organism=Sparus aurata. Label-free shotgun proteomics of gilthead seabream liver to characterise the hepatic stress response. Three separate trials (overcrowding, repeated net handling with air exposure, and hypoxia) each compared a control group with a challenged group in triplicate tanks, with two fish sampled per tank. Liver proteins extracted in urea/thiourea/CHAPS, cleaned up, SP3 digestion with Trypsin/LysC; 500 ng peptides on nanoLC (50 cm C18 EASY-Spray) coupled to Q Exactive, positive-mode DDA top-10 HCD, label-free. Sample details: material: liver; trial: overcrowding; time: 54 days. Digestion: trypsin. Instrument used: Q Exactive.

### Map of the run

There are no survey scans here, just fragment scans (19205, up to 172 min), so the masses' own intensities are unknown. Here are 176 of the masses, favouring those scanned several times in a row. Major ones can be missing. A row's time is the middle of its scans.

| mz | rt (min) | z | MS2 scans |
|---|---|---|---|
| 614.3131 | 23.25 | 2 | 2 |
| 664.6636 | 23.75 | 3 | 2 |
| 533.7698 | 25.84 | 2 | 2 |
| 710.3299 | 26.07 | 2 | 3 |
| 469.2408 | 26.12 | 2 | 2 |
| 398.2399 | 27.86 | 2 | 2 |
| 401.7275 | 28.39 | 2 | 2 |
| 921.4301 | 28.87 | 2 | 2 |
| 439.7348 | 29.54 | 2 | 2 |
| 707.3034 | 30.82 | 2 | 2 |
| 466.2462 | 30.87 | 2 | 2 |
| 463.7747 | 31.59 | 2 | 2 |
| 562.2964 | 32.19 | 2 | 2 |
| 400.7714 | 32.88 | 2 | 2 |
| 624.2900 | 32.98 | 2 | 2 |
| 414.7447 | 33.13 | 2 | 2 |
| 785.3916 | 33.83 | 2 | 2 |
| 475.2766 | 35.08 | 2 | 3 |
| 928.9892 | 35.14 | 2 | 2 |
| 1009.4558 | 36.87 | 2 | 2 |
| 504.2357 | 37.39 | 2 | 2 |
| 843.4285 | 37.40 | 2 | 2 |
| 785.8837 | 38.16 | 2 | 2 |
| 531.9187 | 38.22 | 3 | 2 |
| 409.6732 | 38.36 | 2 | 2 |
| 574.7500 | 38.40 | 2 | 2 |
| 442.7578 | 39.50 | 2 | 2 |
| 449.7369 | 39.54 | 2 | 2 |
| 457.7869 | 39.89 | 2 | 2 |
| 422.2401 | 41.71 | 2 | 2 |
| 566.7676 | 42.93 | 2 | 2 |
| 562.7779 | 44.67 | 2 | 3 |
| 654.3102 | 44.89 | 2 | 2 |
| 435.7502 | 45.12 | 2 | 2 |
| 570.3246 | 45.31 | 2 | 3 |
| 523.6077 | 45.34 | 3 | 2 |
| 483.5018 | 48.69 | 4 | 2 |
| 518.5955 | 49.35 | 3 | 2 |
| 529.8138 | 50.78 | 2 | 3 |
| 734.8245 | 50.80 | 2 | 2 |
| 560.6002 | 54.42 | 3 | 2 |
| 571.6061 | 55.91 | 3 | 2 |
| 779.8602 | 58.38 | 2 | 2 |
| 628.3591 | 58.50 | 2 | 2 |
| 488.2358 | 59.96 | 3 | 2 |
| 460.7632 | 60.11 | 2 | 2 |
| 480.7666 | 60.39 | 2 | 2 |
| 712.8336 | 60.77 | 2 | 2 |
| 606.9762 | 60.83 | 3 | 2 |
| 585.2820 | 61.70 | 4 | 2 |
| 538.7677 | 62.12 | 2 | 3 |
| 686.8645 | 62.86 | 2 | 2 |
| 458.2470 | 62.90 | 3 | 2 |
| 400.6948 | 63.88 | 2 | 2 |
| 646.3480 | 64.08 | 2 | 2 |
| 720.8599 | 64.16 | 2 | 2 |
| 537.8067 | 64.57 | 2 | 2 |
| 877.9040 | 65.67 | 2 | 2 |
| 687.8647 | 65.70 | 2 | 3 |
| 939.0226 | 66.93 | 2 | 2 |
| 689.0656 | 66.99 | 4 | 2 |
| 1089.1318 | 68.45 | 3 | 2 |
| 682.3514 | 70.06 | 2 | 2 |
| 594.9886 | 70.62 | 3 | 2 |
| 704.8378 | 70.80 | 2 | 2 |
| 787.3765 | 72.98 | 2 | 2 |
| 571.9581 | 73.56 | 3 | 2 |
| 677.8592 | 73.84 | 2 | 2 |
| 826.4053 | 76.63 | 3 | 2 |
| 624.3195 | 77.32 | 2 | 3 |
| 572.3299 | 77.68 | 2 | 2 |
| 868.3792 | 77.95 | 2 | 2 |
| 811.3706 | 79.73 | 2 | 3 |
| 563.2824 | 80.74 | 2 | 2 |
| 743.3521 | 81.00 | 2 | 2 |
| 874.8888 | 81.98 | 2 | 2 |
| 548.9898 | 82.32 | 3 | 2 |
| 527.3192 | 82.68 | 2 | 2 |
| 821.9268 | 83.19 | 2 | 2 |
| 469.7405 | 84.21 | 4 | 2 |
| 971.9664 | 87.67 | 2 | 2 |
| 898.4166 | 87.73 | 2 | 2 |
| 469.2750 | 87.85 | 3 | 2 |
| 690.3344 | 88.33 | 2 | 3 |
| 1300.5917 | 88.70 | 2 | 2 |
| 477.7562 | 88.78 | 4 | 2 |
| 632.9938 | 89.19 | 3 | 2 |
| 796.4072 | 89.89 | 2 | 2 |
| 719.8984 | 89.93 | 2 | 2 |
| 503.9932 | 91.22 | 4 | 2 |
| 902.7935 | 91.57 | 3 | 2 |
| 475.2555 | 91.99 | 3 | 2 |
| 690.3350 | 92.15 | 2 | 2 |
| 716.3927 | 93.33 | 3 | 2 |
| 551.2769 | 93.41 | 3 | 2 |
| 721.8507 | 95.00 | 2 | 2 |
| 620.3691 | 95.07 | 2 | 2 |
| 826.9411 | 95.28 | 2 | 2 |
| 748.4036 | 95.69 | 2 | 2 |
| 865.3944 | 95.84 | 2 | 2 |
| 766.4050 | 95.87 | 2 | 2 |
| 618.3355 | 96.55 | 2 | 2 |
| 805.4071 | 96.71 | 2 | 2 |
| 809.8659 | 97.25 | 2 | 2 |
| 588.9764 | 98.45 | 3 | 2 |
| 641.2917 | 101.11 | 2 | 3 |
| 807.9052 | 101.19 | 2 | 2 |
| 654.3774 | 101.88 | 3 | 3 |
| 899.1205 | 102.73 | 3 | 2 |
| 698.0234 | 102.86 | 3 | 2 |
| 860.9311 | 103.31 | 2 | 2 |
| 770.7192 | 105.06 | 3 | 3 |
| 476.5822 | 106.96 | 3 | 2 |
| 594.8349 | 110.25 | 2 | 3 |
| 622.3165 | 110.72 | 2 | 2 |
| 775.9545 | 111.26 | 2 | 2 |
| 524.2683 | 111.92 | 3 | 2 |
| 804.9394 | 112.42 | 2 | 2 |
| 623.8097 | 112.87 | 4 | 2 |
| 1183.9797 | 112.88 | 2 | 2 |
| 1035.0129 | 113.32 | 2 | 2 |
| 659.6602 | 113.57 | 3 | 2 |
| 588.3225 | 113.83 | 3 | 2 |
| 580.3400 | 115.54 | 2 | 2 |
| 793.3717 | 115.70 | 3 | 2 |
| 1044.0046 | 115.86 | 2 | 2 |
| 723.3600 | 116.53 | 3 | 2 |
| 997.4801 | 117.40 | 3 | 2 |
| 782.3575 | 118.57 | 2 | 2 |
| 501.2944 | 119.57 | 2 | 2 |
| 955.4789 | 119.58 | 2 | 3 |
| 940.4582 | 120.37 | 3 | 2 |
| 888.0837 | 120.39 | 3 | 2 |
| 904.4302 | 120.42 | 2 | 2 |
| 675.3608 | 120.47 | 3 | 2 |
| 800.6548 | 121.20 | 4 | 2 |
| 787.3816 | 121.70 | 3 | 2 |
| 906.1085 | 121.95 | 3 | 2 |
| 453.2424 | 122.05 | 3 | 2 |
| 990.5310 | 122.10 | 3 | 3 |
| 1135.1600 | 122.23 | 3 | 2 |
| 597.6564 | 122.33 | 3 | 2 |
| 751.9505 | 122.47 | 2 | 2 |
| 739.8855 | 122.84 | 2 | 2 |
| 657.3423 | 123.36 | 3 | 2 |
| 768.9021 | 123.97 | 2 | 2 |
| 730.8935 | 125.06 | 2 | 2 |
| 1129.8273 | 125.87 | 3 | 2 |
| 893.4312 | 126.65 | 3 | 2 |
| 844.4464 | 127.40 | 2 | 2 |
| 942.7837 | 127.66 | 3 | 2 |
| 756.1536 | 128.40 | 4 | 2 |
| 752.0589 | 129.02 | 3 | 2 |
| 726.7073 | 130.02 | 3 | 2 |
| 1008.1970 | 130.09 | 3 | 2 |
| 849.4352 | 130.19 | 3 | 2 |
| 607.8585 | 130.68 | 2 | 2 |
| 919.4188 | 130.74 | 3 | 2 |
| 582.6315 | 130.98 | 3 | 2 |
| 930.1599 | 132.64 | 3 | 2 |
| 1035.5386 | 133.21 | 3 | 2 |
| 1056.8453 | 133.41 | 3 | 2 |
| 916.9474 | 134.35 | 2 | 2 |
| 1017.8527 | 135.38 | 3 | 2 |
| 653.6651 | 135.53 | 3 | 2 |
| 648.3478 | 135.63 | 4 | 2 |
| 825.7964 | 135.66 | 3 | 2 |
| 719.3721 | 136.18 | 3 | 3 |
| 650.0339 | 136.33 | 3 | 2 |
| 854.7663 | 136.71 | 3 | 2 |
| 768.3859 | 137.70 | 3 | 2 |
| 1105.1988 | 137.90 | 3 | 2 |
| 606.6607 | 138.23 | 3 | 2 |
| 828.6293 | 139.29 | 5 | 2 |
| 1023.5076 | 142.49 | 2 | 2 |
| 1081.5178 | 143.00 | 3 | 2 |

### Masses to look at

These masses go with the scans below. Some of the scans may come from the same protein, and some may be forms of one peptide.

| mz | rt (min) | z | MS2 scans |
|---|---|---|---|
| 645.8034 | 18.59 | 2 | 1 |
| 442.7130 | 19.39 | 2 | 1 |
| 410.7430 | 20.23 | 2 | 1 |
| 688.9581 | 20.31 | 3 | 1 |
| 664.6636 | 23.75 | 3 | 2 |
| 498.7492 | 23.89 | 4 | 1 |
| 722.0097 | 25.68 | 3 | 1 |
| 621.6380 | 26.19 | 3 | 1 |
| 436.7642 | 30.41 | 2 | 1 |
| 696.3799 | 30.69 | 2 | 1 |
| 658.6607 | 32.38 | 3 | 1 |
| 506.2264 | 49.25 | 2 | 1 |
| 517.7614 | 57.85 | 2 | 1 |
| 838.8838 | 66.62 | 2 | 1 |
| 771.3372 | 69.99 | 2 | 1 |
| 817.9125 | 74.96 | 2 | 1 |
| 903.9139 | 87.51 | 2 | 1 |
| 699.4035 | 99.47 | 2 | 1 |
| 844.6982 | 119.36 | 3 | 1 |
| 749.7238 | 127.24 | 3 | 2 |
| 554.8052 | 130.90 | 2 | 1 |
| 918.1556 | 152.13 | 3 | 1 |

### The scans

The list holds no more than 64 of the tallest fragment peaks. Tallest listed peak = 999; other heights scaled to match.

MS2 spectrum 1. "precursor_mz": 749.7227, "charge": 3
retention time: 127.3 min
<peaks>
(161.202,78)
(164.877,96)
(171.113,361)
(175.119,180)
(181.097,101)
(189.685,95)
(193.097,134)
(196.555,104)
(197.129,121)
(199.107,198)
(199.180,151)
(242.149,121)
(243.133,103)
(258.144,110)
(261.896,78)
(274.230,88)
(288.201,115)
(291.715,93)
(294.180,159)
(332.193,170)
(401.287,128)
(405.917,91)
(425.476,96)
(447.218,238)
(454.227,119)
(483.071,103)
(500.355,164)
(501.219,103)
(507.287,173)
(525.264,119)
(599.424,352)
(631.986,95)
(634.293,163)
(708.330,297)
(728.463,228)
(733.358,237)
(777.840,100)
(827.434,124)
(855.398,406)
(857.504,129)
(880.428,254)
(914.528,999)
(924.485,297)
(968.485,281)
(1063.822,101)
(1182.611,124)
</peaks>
Candidate sequences:
  APLQDYSSVDSGLGEEVVILR | 90%
Protein: Zgc:152830 (zgc:152830, A0A671U9K6)
Annotation: y8 = 914.528, y5 = 599.424, y6 = 728.463, y1 = 175.119, y4 = 500.355, y7 = 857.504, y3 = 401.287, b5 = 525.264, internal-PLQD = 454.227, y2 = 288.201, internal-SGL = 258.144

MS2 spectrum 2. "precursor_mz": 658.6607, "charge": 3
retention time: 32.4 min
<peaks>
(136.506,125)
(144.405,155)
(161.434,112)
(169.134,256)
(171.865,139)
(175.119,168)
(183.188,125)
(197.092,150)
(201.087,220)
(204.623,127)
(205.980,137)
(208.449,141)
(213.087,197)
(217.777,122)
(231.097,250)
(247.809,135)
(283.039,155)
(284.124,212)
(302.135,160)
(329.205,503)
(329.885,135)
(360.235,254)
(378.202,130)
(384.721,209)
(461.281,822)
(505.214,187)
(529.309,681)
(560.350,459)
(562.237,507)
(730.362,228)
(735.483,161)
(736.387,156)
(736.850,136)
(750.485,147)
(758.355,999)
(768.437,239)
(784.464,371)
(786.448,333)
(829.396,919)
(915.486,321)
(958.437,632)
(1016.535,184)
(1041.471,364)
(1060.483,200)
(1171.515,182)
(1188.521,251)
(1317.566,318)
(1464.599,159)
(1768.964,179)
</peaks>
Candidate sequences:
  VN(-17.03)GNHGPVAETEEPVTGRK | 55%
  VNGN(-17.03)HGPVAETEEPVTGRK | 20%
Positional isomers that this scan does not fully resolve.
Protein: Phenylalanine-4-hydroxylase (PAH, A0A671WT04), if the peptide is right
Annotation, assuming the first: b8 = 758.355, b9 = 829.396, y4 = 461.281, b10 = 958.437, b6 = 562.237, y6^2+ = 329.205, y5 = 560.350, b11-H2O = 1041.471, y7 = 786.448, y8 = 915.486, b13 = 1317.566, y3 = 360.235, b12 = 1188.521, internal-ET = 231.097, y7-H2O = 768.437, a8 = 730.362, internal-AE = 201.087, internal-AET-H2O = 284.124, y7-H2O^2+ = 384.721, internal-ET-H2O = 213.087, b5 = 505.214, y9 = 1016.535, internal-AET = 302.135, b2 = 197.092

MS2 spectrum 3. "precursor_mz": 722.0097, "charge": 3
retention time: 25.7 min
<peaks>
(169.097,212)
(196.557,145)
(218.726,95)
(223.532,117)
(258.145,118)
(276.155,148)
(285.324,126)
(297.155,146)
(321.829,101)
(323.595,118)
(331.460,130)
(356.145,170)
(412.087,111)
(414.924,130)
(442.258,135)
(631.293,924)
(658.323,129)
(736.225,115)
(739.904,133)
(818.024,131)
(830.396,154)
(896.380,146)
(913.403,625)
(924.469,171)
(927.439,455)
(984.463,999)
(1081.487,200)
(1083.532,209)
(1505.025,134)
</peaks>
Candidate sequences:
  DGKPEASNGGPAVGPAQPEEEK | 90%
Protein: CKLF-like MARVEL transmembrane domain containing 6 (LOC115567329, A0A671YQ77)
Annotation: y9 = 984.463, y5 = 631.293, b10 = 913.403, y8 = 927.439, internal-PA = 169.097, y10 = 1083.532, b12 = 1081.487, internal-PEE = 356.145, y7 = 830.396, y2 = 276.155, b10-NH3 = 896.380, internal-PAQ = 297.155, y2-H2O = 258.145

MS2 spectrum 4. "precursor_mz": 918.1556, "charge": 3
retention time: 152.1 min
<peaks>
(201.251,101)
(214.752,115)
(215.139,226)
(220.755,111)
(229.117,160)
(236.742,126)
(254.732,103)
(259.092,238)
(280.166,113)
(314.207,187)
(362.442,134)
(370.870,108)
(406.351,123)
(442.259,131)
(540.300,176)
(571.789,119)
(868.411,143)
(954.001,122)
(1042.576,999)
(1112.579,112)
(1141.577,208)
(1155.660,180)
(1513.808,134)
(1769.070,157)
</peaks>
Candidate sequences:
  TLVAAEELQDAVEEVLPSLLEEQVK | 60%
Protein: long-chain-fatty-acid--CoA ligase (LOC115587047, A0A671VXI1), if the peptide is right
Annotation: y9 = 1042.576, internal-EE = 259.092, b2 = 215.139, b11 = 1141.577, b3 = 314.207, y10 = 1155.660, internal-PSLLE = 540.300, internal-VE = 229.117

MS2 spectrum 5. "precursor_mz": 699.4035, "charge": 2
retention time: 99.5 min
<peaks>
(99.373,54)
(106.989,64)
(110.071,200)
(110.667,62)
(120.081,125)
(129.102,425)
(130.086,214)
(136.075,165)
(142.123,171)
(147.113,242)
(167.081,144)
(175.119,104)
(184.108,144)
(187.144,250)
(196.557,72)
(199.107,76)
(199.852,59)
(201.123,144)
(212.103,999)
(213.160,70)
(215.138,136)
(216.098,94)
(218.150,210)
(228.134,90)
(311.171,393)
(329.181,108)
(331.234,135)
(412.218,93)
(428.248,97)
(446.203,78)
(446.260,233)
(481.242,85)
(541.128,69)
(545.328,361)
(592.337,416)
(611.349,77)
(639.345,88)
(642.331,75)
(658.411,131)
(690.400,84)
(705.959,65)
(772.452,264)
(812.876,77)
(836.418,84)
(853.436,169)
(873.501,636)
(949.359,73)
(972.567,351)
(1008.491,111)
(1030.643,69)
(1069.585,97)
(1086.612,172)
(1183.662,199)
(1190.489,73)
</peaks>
Candidate sequences:
  LTPNVTNIVDIAK | 99%
Protein: Dihydropyrimidine dehydrogenase [NADP(+)] (DPYD, A0A671UTQ1)
Annotation: internal-PN = 212.103, y8 = 873.501, y1-H2O = 129.102, y11^2+ = 592.337, internal-PNV = 311.171, y5 = 545.328, y9 = 972.567, y7 = 772.452, a2 = 187.144, y1 = 147.113, y4 = 446.260, y1-NH3 = 130.086, y2 = 218.150, y11 = 1183.662, y10 = 1086.612, y2-NH3 = 201.123, internal-PN-CO = 184.108, b2 = 215.138, y3 = 331.234, y6 = 658.411, internal-TNI = 329.181, y4-H2O = 428.248, y10-NH3 = 1069.585, internal-TN = 216.098, internal-TPNV = 412.218, internal-NI = 228.134, internal-PNVTNI = 639.345, prec-H2O^2+ = 690.400, internal-TP = 199.107, internal-IV = 213.160

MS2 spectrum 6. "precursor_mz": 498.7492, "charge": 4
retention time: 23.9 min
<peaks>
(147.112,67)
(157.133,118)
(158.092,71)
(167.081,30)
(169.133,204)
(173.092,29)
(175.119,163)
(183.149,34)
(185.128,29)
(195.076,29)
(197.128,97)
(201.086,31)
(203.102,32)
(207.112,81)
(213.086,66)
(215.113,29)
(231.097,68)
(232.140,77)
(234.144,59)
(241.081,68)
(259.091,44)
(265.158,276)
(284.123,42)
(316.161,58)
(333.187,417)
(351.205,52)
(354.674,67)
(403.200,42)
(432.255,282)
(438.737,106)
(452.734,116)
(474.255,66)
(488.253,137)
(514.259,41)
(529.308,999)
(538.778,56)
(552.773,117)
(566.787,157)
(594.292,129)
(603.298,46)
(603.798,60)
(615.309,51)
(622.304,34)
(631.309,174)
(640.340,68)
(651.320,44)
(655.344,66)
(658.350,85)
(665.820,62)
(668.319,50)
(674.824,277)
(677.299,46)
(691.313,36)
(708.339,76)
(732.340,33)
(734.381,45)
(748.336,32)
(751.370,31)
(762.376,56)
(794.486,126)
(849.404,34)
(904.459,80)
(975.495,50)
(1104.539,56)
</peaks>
Candidate sequences:
  KVN(+0.98)GNHGPVAETEEPVTGR | 75%
  KVNGN(+0.98)HGPVAETEEPVTGR | 20%
Positional isomers that this scan does not fully resolve.
Protein: Phenylalanine-4-hydroxylase (PAH, A0A671WT04)
Annotation, assuming the first: y5 = 529.308, y3 = 333.187, y4 = 432.255, y5^2+ = 265.158, internal-PV-CO = 169.133, y1 = 175.119, b10^2+ = 488.253, y11^2+ = 594.292, b11^2+ = 552.773, b9^2+ = 452.734, internal-PV = 197.128, y6 = 658.350, b9 = 904.459, y2 = 232.140, b7 = 708.339, y1-NH3 = 158.092, internal-EE-H2O = 241.081, y6-H2O = 640.340, internal-ET = 231.097, b7^2+ = 354.674, internal-ET-H2O = 213.086, b12^2+ M+1 = 603.798, y3-NH3 = 316.161, b11 = 1104.539, b10 = 975.495, b12^2+ = 603.298, internal-EE = 259.091, b6 = 651.320, b8^2+ = 403.200, b5 = 514.259, b7-NH3 = 691.313, b14^2+ = 732.340, internal-ET-CO = 203.102, internal-AE = 201.086, internal-AE-CO = 173.092, y2-NH3 = 215.113

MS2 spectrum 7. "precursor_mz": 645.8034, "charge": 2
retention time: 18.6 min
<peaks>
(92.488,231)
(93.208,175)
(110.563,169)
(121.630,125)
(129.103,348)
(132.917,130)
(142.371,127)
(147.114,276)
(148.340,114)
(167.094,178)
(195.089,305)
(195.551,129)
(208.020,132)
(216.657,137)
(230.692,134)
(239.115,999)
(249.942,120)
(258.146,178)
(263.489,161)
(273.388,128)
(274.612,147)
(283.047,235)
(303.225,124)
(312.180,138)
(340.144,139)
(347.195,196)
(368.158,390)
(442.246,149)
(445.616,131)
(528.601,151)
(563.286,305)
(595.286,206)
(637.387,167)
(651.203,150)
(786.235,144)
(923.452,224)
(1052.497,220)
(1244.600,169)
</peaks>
Candidate sequences:
  THESM(+15.99)TQLAEK | 99%
Protein: Cytochrome P450, family 2, subfamily P, polypeptide 6 (LOC115591593, A0A671V956)
Annotation: b2 = 239.115, b3 = 368.158, y1-H2O = 129.103, y10-CH4SO^2+ = 563.286, y1 = 147.114, y8 = 923.452, y9 = 1052.497, y10^2+ = 595.286, y3 = 347.195, y2-H2O = 258.146

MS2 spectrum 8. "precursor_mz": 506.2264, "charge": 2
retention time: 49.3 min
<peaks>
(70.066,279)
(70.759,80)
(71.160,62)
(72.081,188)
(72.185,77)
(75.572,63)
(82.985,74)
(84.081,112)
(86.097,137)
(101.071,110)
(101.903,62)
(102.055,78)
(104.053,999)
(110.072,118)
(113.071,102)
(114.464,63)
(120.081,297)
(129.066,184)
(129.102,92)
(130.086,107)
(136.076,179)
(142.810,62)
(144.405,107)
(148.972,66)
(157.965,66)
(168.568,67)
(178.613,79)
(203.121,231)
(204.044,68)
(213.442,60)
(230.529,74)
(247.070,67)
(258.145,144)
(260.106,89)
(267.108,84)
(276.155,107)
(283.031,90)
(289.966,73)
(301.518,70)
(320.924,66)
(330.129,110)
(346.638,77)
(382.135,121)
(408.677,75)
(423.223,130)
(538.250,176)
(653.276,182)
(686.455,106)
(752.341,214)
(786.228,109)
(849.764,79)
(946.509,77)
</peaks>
Candidate sequences:
  AGMVDDFEK | 99%
Protein: ATP synthase subunit d, mitochondrial (LOC115584057, A0A671TY78)
Annotation: imm M = 104.053, imm F = 120.081, y6 = 752.341, imm V = 72.081, b2 = 129.066, y5 = 653.276, y4 = 538.250, y2-H2O = 258.145, y3 = 423.223, imm K-NH3 = 84.081, internal-VDD = 330.129, a2 = 101.071, y2 = 276.155, y1-NH3 = 130.086, y1-H2O = 129.102, b3 = 260.106, imm E = 102.055

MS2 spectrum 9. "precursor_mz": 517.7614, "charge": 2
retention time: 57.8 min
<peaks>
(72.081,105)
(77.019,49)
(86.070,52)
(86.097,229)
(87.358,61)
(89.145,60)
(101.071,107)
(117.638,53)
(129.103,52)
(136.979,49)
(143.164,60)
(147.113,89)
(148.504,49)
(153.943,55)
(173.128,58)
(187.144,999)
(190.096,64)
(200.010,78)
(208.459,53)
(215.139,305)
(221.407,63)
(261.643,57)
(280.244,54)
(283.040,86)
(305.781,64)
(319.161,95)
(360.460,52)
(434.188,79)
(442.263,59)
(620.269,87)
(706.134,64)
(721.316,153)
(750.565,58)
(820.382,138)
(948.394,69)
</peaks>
Candidate sequences:
  TLVTWDGDK | 99%
Protein: Cellular retinoic acid-binding protein 1 (RBP2, A0A185NW17)
Annotation: a2 = 187.144, b2 = 215.139, imm L/I = 86.097, y6 = 721.316, y7 = 820.382, imm V = 72.081, y3 = 319.161, y1 = 147.113, y5 = 620.269, y4 = 434.188, y1-H2O = 129.103

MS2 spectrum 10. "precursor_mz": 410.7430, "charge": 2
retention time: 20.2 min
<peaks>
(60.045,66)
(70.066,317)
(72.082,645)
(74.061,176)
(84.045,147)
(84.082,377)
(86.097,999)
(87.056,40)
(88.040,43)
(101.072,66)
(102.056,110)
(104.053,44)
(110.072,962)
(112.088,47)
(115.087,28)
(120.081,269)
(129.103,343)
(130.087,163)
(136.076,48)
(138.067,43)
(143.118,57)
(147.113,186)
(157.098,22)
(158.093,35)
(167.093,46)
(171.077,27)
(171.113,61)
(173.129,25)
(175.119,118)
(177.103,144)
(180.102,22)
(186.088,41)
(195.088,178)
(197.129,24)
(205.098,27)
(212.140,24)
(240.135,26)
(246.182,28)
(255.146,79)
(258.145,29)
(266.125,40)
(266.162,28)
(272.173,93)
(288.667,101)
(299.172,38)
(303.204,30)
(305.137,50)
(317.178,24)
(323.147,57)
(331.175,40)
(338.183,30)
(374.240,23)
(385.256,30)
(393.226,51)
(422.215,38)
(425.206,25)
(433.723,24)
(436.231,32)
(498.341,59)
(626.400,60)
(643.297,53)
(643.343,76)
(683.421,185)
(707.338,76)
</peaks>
Candidate sequences:
  HGQIIPR | 99%
Protein: Phenylalanine-4-hydroxylase (PAH, A0A671WT04)
Annotation: imm L/I = 86.097, imm H = 110.072, imm P = 70.066, y6 = 683.421, b2 = 195.088, imm Q-NH3 = 84.045, y1 = 175.119, y2 = 272.173, y2-NH3 = 255.146, imm Q = 101.072, y5 = 626.400, y4 = 498.341, b3 = 323.147, b3-H2O = 305.137, imm R-NH3 = 112.088, a2 = 167.093, internal-GQ = 186.088, internal-GQI = 299.172, y1-NH3 = 158.093, b4 = 436.231, y3 = 385.256

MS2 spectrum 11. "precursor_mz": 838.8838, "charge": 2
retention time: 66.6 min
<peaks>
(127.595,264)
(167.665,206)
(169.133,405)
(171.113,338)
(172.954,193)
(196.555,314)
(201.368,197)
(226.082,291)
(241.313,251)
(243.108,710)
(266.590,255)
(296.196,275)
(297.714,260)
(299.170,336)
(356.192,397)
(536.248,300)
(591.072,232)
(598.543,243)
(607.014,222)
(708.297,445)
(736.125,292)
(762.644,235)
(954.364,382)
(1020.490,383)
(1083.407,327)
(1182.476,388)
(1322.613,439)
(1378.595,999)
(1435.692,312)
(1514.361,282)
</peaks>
Candidate sequences:
  VAQPVVEMDGDEMTR | 99%
Protein: a variant or close relative of isocitrate dehydrogenase (NADP(+)) (IDH2, A0A671WT70)
Annotation: y12 = 1378.595, y6 = 708.297, y10 = 1182.476, y8 = 954.364, b2 = 171.113, b3 = 299.170, y9 = 1083.407, y4 = 536.248, internal-PVV = 296.196

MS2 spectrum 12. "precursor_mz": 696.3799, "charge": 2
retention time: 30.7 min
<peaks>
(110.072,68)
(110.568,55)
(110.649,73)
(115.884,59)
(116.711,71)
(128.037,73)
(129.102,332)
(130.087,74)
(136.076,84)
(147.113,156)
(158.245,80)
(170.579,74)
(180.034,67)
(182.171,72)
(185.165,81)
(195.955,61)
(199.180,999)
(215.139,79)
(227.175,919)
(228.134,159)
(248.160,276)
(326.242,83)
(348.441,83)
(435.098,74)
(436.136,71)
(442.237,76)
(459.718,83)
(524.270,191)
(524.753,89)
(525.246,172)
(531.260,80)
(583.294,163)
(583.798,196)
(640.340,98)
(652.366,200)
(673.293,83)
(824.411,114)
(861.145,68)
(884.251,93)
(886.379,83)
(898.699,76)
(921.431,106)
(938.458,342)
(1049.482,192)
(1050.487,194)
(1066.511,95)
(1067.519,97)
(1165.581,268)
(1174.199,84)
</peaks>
Candidate sequences:
  IIVQNGDKFETK | 99%
Protein: Cellular retinoic acid-binding protein 1 (RBP2, A0A185NW17)
Annotation: a2 = 199.180, b2 = 227.175, y8 = 938.458, y1-H2O = 129.102, y2 = 248.160, y10 = 1165.581, y5 = 652.366, y10^2+ M+1 = 583.798, y9-NH3 M+1 = 1050.487, y9-NH3 = 1049.482, y4 = 524.270, y9-NH3^2+ = 525.246, y10^2+ = 583.294, internal-VQ = 228.134, y1 = 147.113, y7 = 824.411, y8-NH3 = 921.431, y9 M+1 = 1067.519, y9 = 1066.511, y9-H2O^2+ = 524.753, b3 = 326.242, y1-NH3 = 130.087

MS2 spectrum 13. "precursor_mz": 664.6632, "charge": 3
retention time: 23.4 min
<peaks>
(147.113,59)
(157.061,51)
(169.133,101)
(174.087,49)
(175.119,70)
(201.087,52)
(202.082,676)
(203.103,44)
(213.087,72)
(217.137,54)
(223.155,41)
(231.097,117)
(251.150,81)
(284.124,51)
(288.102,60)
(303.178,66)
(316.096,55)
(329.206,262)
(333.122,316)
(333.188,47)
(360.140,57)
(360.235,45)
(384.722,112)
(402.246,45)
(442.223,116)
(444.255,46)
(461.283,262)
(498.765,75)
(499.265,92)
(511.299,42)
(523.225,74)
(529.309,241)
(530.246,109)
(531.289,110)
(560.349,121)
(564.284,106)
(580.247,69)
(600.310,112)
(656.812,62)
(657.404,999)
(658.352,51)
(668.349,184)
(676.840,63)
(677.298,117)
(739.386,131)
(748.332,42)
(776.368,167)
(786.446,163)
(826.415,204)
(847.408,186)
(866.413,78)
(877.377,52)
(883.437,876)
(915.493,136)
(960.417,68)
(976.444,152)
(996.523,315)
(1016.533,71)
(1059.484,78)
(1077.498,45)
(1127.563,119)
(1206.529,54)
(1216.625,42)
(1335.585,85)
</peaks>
Candidate sequences:
  VN(+0.98)GNHGPVAETEEPVTGRK | 85%
  VNGN(+0.98)HGPVAETEEPVTGRK | 10%
Positional isomers that this scan does not fully resolve.
Protein: Phenylalanine-4-hydroxylase (PAH, A0A671WT04)
Annotation, assuming the first: y6 = 657.404, y6^2+ = 329.206, y4 = 461.283, b9 = 847.408, b8 = 776.368, y7 = 786.446, b10 = 976.444, y8 = 915.493, y5 = 560.349, y10-H2O = 1127.563, b7 = 677.298, internal-ET = 231.097, y7-H2O^2+ = 384.722, b11-H2O^2+ = 530.246, y10-H2O^2+ = 564.284, b13 = 1335.585, b11-H2O = 1059.484, b5 = 523.225, internal-ET-H2O = 213.087, y9 = 1016.533, b6 = 580.247, y1 = 147.113, internal-ETE = 360.140, b12 = 1206.529, internal-AE = 201.087, y12^2+ = 658.352, y4-NH3 = 444.255, y3 = 360.235, b11 = 1077.498, internal-ET-CO = 203.103, internal-PVTGR = 511.299, y11 = 1216.625

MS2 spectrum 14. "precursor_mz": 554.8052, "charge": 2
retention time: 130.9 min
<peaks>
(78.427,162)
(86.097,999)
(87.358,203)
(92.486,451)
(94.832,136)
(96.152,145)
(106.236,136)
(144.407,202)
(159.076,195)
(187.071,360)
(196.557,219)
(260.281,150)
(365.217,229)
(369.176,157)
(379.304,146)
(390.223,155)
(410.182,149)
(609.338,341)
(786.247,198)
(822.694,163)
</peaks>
Candidate sequences:
  DAISIPFFAK | 90%
Protein: Dihydropyrimidine dehydrogenase [NADP(+)] (DPYD, A0A671UTQ1)
Annotation: imm L/I = 86.097, b2 = 187.071, y5 = 609.338, y3 = 365.217, a2 = 159.076, b4-H2O = 369.176

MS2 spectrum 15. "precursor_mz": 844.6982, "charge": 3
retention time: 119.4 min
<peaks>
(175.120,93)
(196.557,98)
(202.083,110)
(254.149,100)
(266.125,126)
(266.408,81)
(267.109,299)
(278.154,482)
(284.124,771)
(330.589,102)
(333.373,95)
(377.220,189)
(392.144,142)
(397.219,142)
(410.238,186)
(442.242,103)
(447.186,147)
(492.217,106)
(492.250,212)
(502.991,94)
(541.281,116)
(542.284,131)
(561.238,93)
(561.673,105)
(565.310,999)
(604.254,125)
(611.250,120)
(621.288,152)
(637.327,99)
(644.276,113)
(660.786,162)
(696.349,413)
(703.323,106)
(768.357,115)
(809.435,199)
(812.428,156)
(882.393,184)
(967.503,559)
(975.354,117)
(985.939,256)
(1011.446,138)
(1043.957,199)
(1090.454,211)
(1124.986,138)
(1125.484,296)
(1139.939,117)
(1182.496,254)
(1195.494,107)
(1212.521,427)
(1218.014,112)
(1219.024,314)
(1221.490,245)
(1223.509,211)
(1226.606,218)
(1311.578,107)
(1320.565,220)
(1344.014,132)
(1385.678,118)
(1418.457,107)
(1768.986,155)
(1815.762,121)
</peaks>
Candidate sequences:
  PADYN(+0.98)GRWEMVSNENFEDVMK | 98%
Protein: Cellular retinoic acid-binding protein 1 (RBP2, A0A185NW17)
Annotation: b3 = 284.124, y2 = 278.154, y10 = 1212.521, y9 = 1125.484, y16^2+ = 985.939, y19^2+ = 1182.496, b10 = 1221.490, b11 = 1320.565, y4 = 492.250, b9 = 1090.454, y3 = 377.220, y7 = 882.393, b11^2+ = 660.786, y5 = 621.288, b4 = 447.186, internal-FED = 392.144, y8 = 1011.446, y18^2+ = 1124.986, b10^2+ = 611.250, y6 = 768.357, y20^2+ = 1218.014, internal-SN = 202.083, y10-NH3 = 1195.494, y11 = 1311.578, internal-YN(+0.98)GR = 492.217

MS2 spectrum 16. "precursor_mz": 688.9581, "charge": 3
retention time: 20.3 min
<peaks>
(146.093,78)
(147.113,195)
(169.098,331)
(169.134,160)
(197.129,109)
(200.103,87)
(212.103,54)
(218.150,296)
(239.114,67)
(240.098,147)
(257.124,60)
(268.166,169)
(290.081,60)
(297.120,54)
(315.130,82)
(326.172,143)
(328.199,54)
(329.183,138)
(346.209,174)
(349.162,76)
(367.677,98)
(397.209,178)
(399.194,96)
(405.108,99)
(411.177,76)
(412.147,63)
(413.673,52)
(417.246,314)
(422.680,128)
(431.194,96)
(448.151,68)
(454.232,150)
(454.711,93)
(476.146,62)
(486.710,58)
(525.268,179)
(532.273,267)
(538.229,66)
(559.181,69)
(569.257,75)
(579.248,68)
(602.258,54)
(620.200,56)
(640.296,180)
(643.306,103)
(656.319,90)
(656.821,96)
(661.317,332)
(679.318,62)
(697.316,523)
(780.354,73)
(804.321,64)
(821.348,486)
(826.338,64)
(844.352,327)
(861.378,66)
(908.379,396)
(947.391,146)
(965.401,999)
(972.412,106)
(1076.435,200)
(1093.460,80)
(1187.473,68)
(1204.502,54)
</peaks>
Candidate sequences:
  APVEQDGM(+15.99)QQGSC(+57.02)EDAQAK | 95%
Protein: Fetuin B (LOC115591718, A0A671VS13)
Annotation: y9 = 965.401, b7 = 697.316, y7 = 821.348, y8 = 908.379, y6 = 661.317, b2 = 169.098, b8 = 844.352, y4 = 417.246, y2 = 218.150, y5 = 532.273, y10-NH3 = 1076.435, y1 = 147.113, b6 = 640.296, b5 = 525.268, b4 = 397.209, y3 = 346.209, b3 = 268.166, internal-PV-CO = 169.134, internal-PVEQ = 454.232, y9-H2O = 947.391, internal-PVE = 326.172, y3-NH3 = 329.183, internal-PV = 197.129, b9 = 972.412, y6-H2O = 643.306, internal-C(+57.02)ED = 405.108, internal-AQ = 200.103, internal-DAQ = 315.130, y10 = 1093.460, y7^2+ = 411.177, internal-PVEQD = 569.257, b8-CH4SO = 780.354, internal-QDGM(+15.99) = 448.151, y10-H2O^2+ = 538.229, y7-NH3 = 804.321, b8-H2O = 826.338, internal-C(+57.02)EDA = 476.146, internal-QQ = 257.124, internal-C(+57.02)E = 290.081, y3-H2O = 328.199, y11-H2O^2+ = 602.258, y11-NH3 = 1204.502

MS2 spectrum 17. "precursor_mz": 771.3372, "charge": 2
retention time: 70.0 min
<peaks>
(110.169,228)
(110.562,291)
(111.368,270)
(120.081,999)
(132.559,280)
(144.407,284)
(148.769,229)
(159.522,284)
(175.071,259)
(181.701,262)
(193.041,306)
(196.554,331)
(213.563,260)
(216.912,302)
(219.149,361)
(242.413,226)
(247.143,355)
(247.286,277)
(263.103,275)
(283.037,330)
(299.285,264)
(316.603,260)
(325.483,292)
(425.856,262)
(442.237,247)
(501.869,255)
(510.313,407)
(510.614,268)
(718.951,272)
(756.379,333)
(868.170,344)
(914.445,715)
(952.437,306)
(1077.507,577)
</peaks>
Candidate sequences:
  DSFDYGTMDHVVR | 90%
Protein: NAD(P) transhydrogenase, mitochondrial (NNT, A0A671Y162)
Annotation: imm F = 120.081, y8 = 914.445, y9 = 1077.507, y4 = 510.313, y6 = 756.379, a2 = 175.071

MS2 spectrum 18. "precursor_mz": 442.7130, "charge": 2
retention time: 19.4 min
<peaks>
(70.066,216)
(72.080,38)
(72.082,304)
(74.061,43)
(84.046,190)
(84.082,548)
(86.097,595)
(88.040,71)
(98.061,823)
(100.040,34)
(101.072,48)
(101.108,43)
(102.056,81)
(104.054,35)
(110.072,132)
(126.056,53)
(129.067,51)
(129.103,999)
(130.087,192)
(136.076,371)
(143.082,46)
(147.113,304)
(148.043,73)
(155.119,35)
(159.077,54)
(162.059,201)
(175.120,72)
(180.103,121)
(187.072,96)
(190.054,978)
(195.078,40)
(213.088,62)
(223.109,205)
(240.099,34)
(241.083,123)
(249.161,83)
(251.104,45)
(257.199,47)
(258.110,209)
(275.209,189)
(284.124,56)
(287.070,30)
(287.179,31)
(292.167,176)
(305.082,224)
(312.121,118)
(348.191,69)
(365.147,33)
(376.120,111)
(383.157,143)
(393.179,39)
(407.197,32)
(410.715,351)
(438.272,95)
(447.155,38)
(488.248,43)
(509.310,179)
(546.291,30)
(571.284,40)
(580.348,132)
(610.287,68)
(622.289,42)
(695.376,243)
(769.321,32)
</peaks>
Candidate sequences:
  (+42.01)-M(+15.99)DAAYKK | 99%
Protein: Phenylalanine-4-hydroxylase (PAH, A0A671WT04)
Annotation: y1-H2O = 129.103, b1 = 190.054, imm K-NH3 = 84.082, imm Y = 136.076, prec-CH4SO^2+ = 410.715, y1 = 147.113, y6 = 695.376, b2 = 305.082, internal-DAA = 258.110, a1 = 162.059, y1-NH3 = 130.087, y2 = 275.209, y4 = 509.310, b4-CH4SO = 383.157, y5 = 580.348, b2-CH4SO = 241.083, b3-CH4SO = 312.121, b3 = 376.120, y3 = 438.272, imm D = 88.040, y6^2+ = 348.191, y2-H2O = 257.199, imm K = 101.108, b4 = 447.155, imm M = 104.054, b2-H2O = 287.070

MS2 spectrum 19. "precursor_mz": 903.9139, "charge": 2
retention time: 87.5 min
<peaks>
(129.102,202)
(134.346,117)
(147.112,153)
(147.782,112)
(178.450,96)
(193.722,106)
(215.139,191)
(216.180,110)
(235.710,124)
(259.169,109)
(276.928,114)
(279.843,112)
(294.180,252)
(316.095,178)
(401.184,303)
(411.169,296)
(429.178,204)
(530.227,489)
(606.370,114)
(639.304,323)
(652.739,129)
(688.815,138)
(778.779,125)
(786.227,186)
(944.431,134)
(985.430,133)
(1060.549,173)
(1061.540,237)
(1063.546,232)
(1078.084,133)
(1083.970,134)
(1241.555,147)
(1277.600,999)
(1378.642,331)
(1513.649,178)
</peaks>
Candidate sequences:
  C(+39.99)ATITPDEERVEEFK | 40%
Protein: isocitrate dehydrogenase (NADP(+)) (IDH2, A0A671WT70), if the peptide is right
Annotation: y10 = 1277.600, b5 = 530.227, y11 = 1378.642, y10^2+ = 639.304, a4 = 401.184, b4-H2O = 411.169, y2 = 294.180, b4 = 429.178, y1-H2O = 129.102, internal-TI = 215.139, b13 = 1513.649, b3 = 316.095, y1 = 147.112

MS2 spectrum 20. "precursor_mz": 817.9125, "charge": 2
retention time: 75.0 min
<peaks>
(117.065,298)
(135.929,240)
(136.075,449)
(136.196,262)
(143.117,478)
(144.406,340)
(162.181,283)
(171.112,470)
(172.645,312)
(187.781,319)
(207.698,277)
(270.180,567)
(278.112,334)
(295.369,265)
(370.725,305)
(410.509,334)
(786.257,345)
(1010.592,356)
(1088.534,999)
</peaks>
Candidate sequences:
  AVVYNPATQADWTAK | 60%
Protein: Myosin heavy chain 10 (MYH10, A0A671UJA6), if the peptide is right
Annotation: y10 = 1088.534, b3 = 270.180, a2 = 143.117, b2 = 171.112, imm Y = 136.075, internal-YN = 278.112

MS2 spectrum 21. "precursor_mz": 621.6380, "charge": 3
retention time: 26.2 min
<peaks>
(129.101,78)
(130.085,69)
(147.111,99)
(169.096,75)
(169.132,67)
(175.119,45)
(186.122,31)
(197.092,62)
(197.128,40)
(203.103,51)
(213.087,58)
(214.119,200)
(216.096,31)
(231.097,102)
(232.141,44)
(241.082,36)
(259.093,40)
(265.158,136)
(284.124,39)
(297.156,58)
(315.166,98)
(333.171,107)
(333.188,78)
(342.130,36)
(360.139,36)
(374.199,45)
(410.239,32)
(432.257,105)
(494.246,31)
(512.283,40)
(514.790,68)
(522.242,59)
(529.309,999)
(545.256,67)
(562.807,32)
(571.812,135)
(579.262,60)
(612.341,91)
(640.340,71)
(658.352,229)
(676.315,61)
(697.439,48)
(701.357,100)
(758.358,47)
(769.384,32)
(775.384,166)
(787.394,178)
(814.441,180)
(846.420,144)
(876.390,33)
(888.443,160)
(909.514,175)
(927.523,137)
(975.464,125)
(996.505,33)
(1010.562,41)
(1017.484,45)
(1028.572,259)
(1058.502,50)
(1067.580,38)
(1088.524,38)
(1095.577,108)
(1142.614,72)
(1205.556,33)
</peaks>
Candidate sequences:
  VNGNHGPVAETEEPVTGR | 99%
Protein: Phenylalanine-4-hydroxylase (PAH, A0A671WT04)
Annotation: y5 = 529.309, y6 = 658.352, b2 = 214.119, y7 = 787.394, b8 = 775.384, y8 = 888.443, b9 = 846.420, y5^2+ = 265.158, b10 = 975.464, y4 = 432.257, internal-ET = 231.097, y3 = 333.188, y6-H2O = 640.340, internal-PV-CO = 169.132, b2-NH3 = 197.092, b7 = 676.315, b6 = 579.262, b5 = 522.242, internal-ET-H2O = 213.087, internal-ET-CO = 203.103, b11-H2O = 1058.502, b8-NH3 = 758.358, y1 = 175.119, y9 = 1017.484, y2 = 232.141, internal-EE = 259.093, internal-PV = 197.128, y5-NH3 = 512.283, y10 = 1088.524, internal-ETE = 360.139, internal-ETE-H2O = 342.130, internal-EE-H2O = 241.082, b12 = 1205.556, y7-H2O = 769.384, a2 = 186.122, a5 = 494.246
Further peaks fit a co-eluting peptide: VNTLIRPDGEK/2 at m/z 621.35, with y1 = 147.111, b3 = 315.166, y5 = 545.256, b6 = 697.439, y6 = 701.357, y7 = 814.441, b8 = 909.514, y8 = 927.523, y9 = 1028.572, b10 = 1095.577, y10 = 1142.614

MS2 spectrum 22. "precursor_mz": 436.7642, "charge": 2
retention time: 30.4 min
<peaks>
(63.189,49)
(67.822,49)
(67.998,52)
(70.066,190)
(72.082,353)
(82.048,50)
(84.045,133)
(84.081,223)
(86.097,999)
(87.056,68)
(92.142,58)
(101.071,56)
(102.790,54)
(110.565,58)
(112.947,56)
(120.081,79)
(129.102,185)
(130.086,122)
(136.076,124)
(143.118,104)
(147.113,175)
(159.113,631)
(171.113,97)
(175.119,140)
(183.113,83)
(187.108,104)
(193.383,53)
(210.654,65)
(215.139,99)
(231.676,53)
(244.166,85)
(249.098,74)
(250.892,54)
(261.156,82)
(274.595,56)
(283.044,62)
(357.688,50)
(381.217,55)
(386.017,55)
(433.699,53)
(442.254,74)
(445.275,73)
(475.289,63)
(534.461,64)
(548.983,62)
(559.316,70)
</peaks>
Candidate sequences: not identified

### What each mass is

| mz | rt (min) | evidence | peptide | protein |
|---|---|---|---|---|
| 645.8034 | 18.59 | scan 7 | THESM(+15.99)TQLAEK | Cytochrome P450, family 2, subfamily P, polypeptide 6 (A0A671V956) |
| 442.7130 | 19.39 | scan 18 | (+42.01)-M(+15.99)DAAYKK | PAH |
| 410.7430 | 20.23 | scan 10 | HGQIIPR | PAH |
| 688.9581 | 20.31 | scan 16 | APVEQDGM(+15.99)QQGSC(+57.02)EDAQAK | Fetuin B (A0A671VS13) |
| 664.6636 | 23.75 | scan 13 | VN(+0.98)GNHGPVAETEEPVTGRK (site uncertain) | PAH |
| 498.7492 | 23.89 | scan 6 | KVN(+0.98)GNHGPVAETEEPVTGR (site uncertain) | PAH |
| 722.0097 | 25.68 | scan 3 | DGKPEASNGGPAVGPAQPEEEK | CKLF-like MARVEL transmembrane domain containing 6 (A0A671YQ77) |
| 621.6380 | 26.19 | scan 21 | VNGNHGPVAETEEPVTGR | PAH |
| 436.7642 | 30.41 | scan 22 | no label | - |
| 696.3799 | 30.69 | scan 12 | IIVQNGDKFETK | RBP2 |
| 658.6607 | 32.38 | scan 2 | VN(-17.03)GNHGPVAETEEPVTGRK (uncertain) | PAH, if the peptide is right |
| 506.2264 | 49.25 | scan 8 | AGMVDDFEK | ATP synthase subunit d, mitochondrial (A0A671TY78) |
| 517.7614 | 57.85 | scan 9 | TLVTWDGDK | RBP2 |
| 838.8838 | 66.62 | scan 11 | VAQPVVEMDGDEMTR | a variant or close relative of IDH2 |
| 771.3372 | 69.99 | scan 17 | DSFDYGTMDHVVR | NNT |
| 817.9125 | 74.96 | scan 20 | AVVYNPATQADWTAK (uncertain) | MYH10, if the peptide is right |
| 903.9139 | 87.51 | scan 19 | C(+39.99)ATITPDEERVEEFK (only a guess) | IDH2, if the peptide is right |
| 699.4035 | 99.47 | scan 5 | LTPNVTNIVDIAK | DPYD |
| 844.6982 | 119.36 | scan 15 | PADYN(+0.98)GRWEMVSNENFEDVMK | RBP2 |
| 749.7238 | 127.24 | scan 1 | APLQDYSSVDSGLGEEVVILR | Zgc:152830 (A0A671U9K6) |
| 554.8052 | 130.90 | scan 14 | DAISIPFFAK | DPYD |
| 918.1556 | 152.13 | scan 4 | TLVAAEELQDAVEEVLPSLLEEQVK (uncertain) | long-chain-fatty-acid--CoA ligase (A0A671VXI1), if the peptide is right |

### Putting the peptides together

- Scans 5 and 14: 2 peptides of Dihydropyrimidine dehydrogenase [NADP(+)] (DPYD, A0A671UTQ1). These scans cover residues 697-719 of its 1020 residues.
- Scans 6, 10, 13, 18 and 21: 5 peptides of Phenylalanine-4-hydroxylase (PAH, A0A671WT04). These scans cover residues 1-26 and 179-185 of its 467 residues. Scan 2 may belong here too.
- Scans 9, 12 and 15: 3 peptides of Cellular retinoic acid-binding protein 1 (RBP2, A0A185NW17). These scans cover residues 2-22, 42-53 and 85-93 of its 135 residues.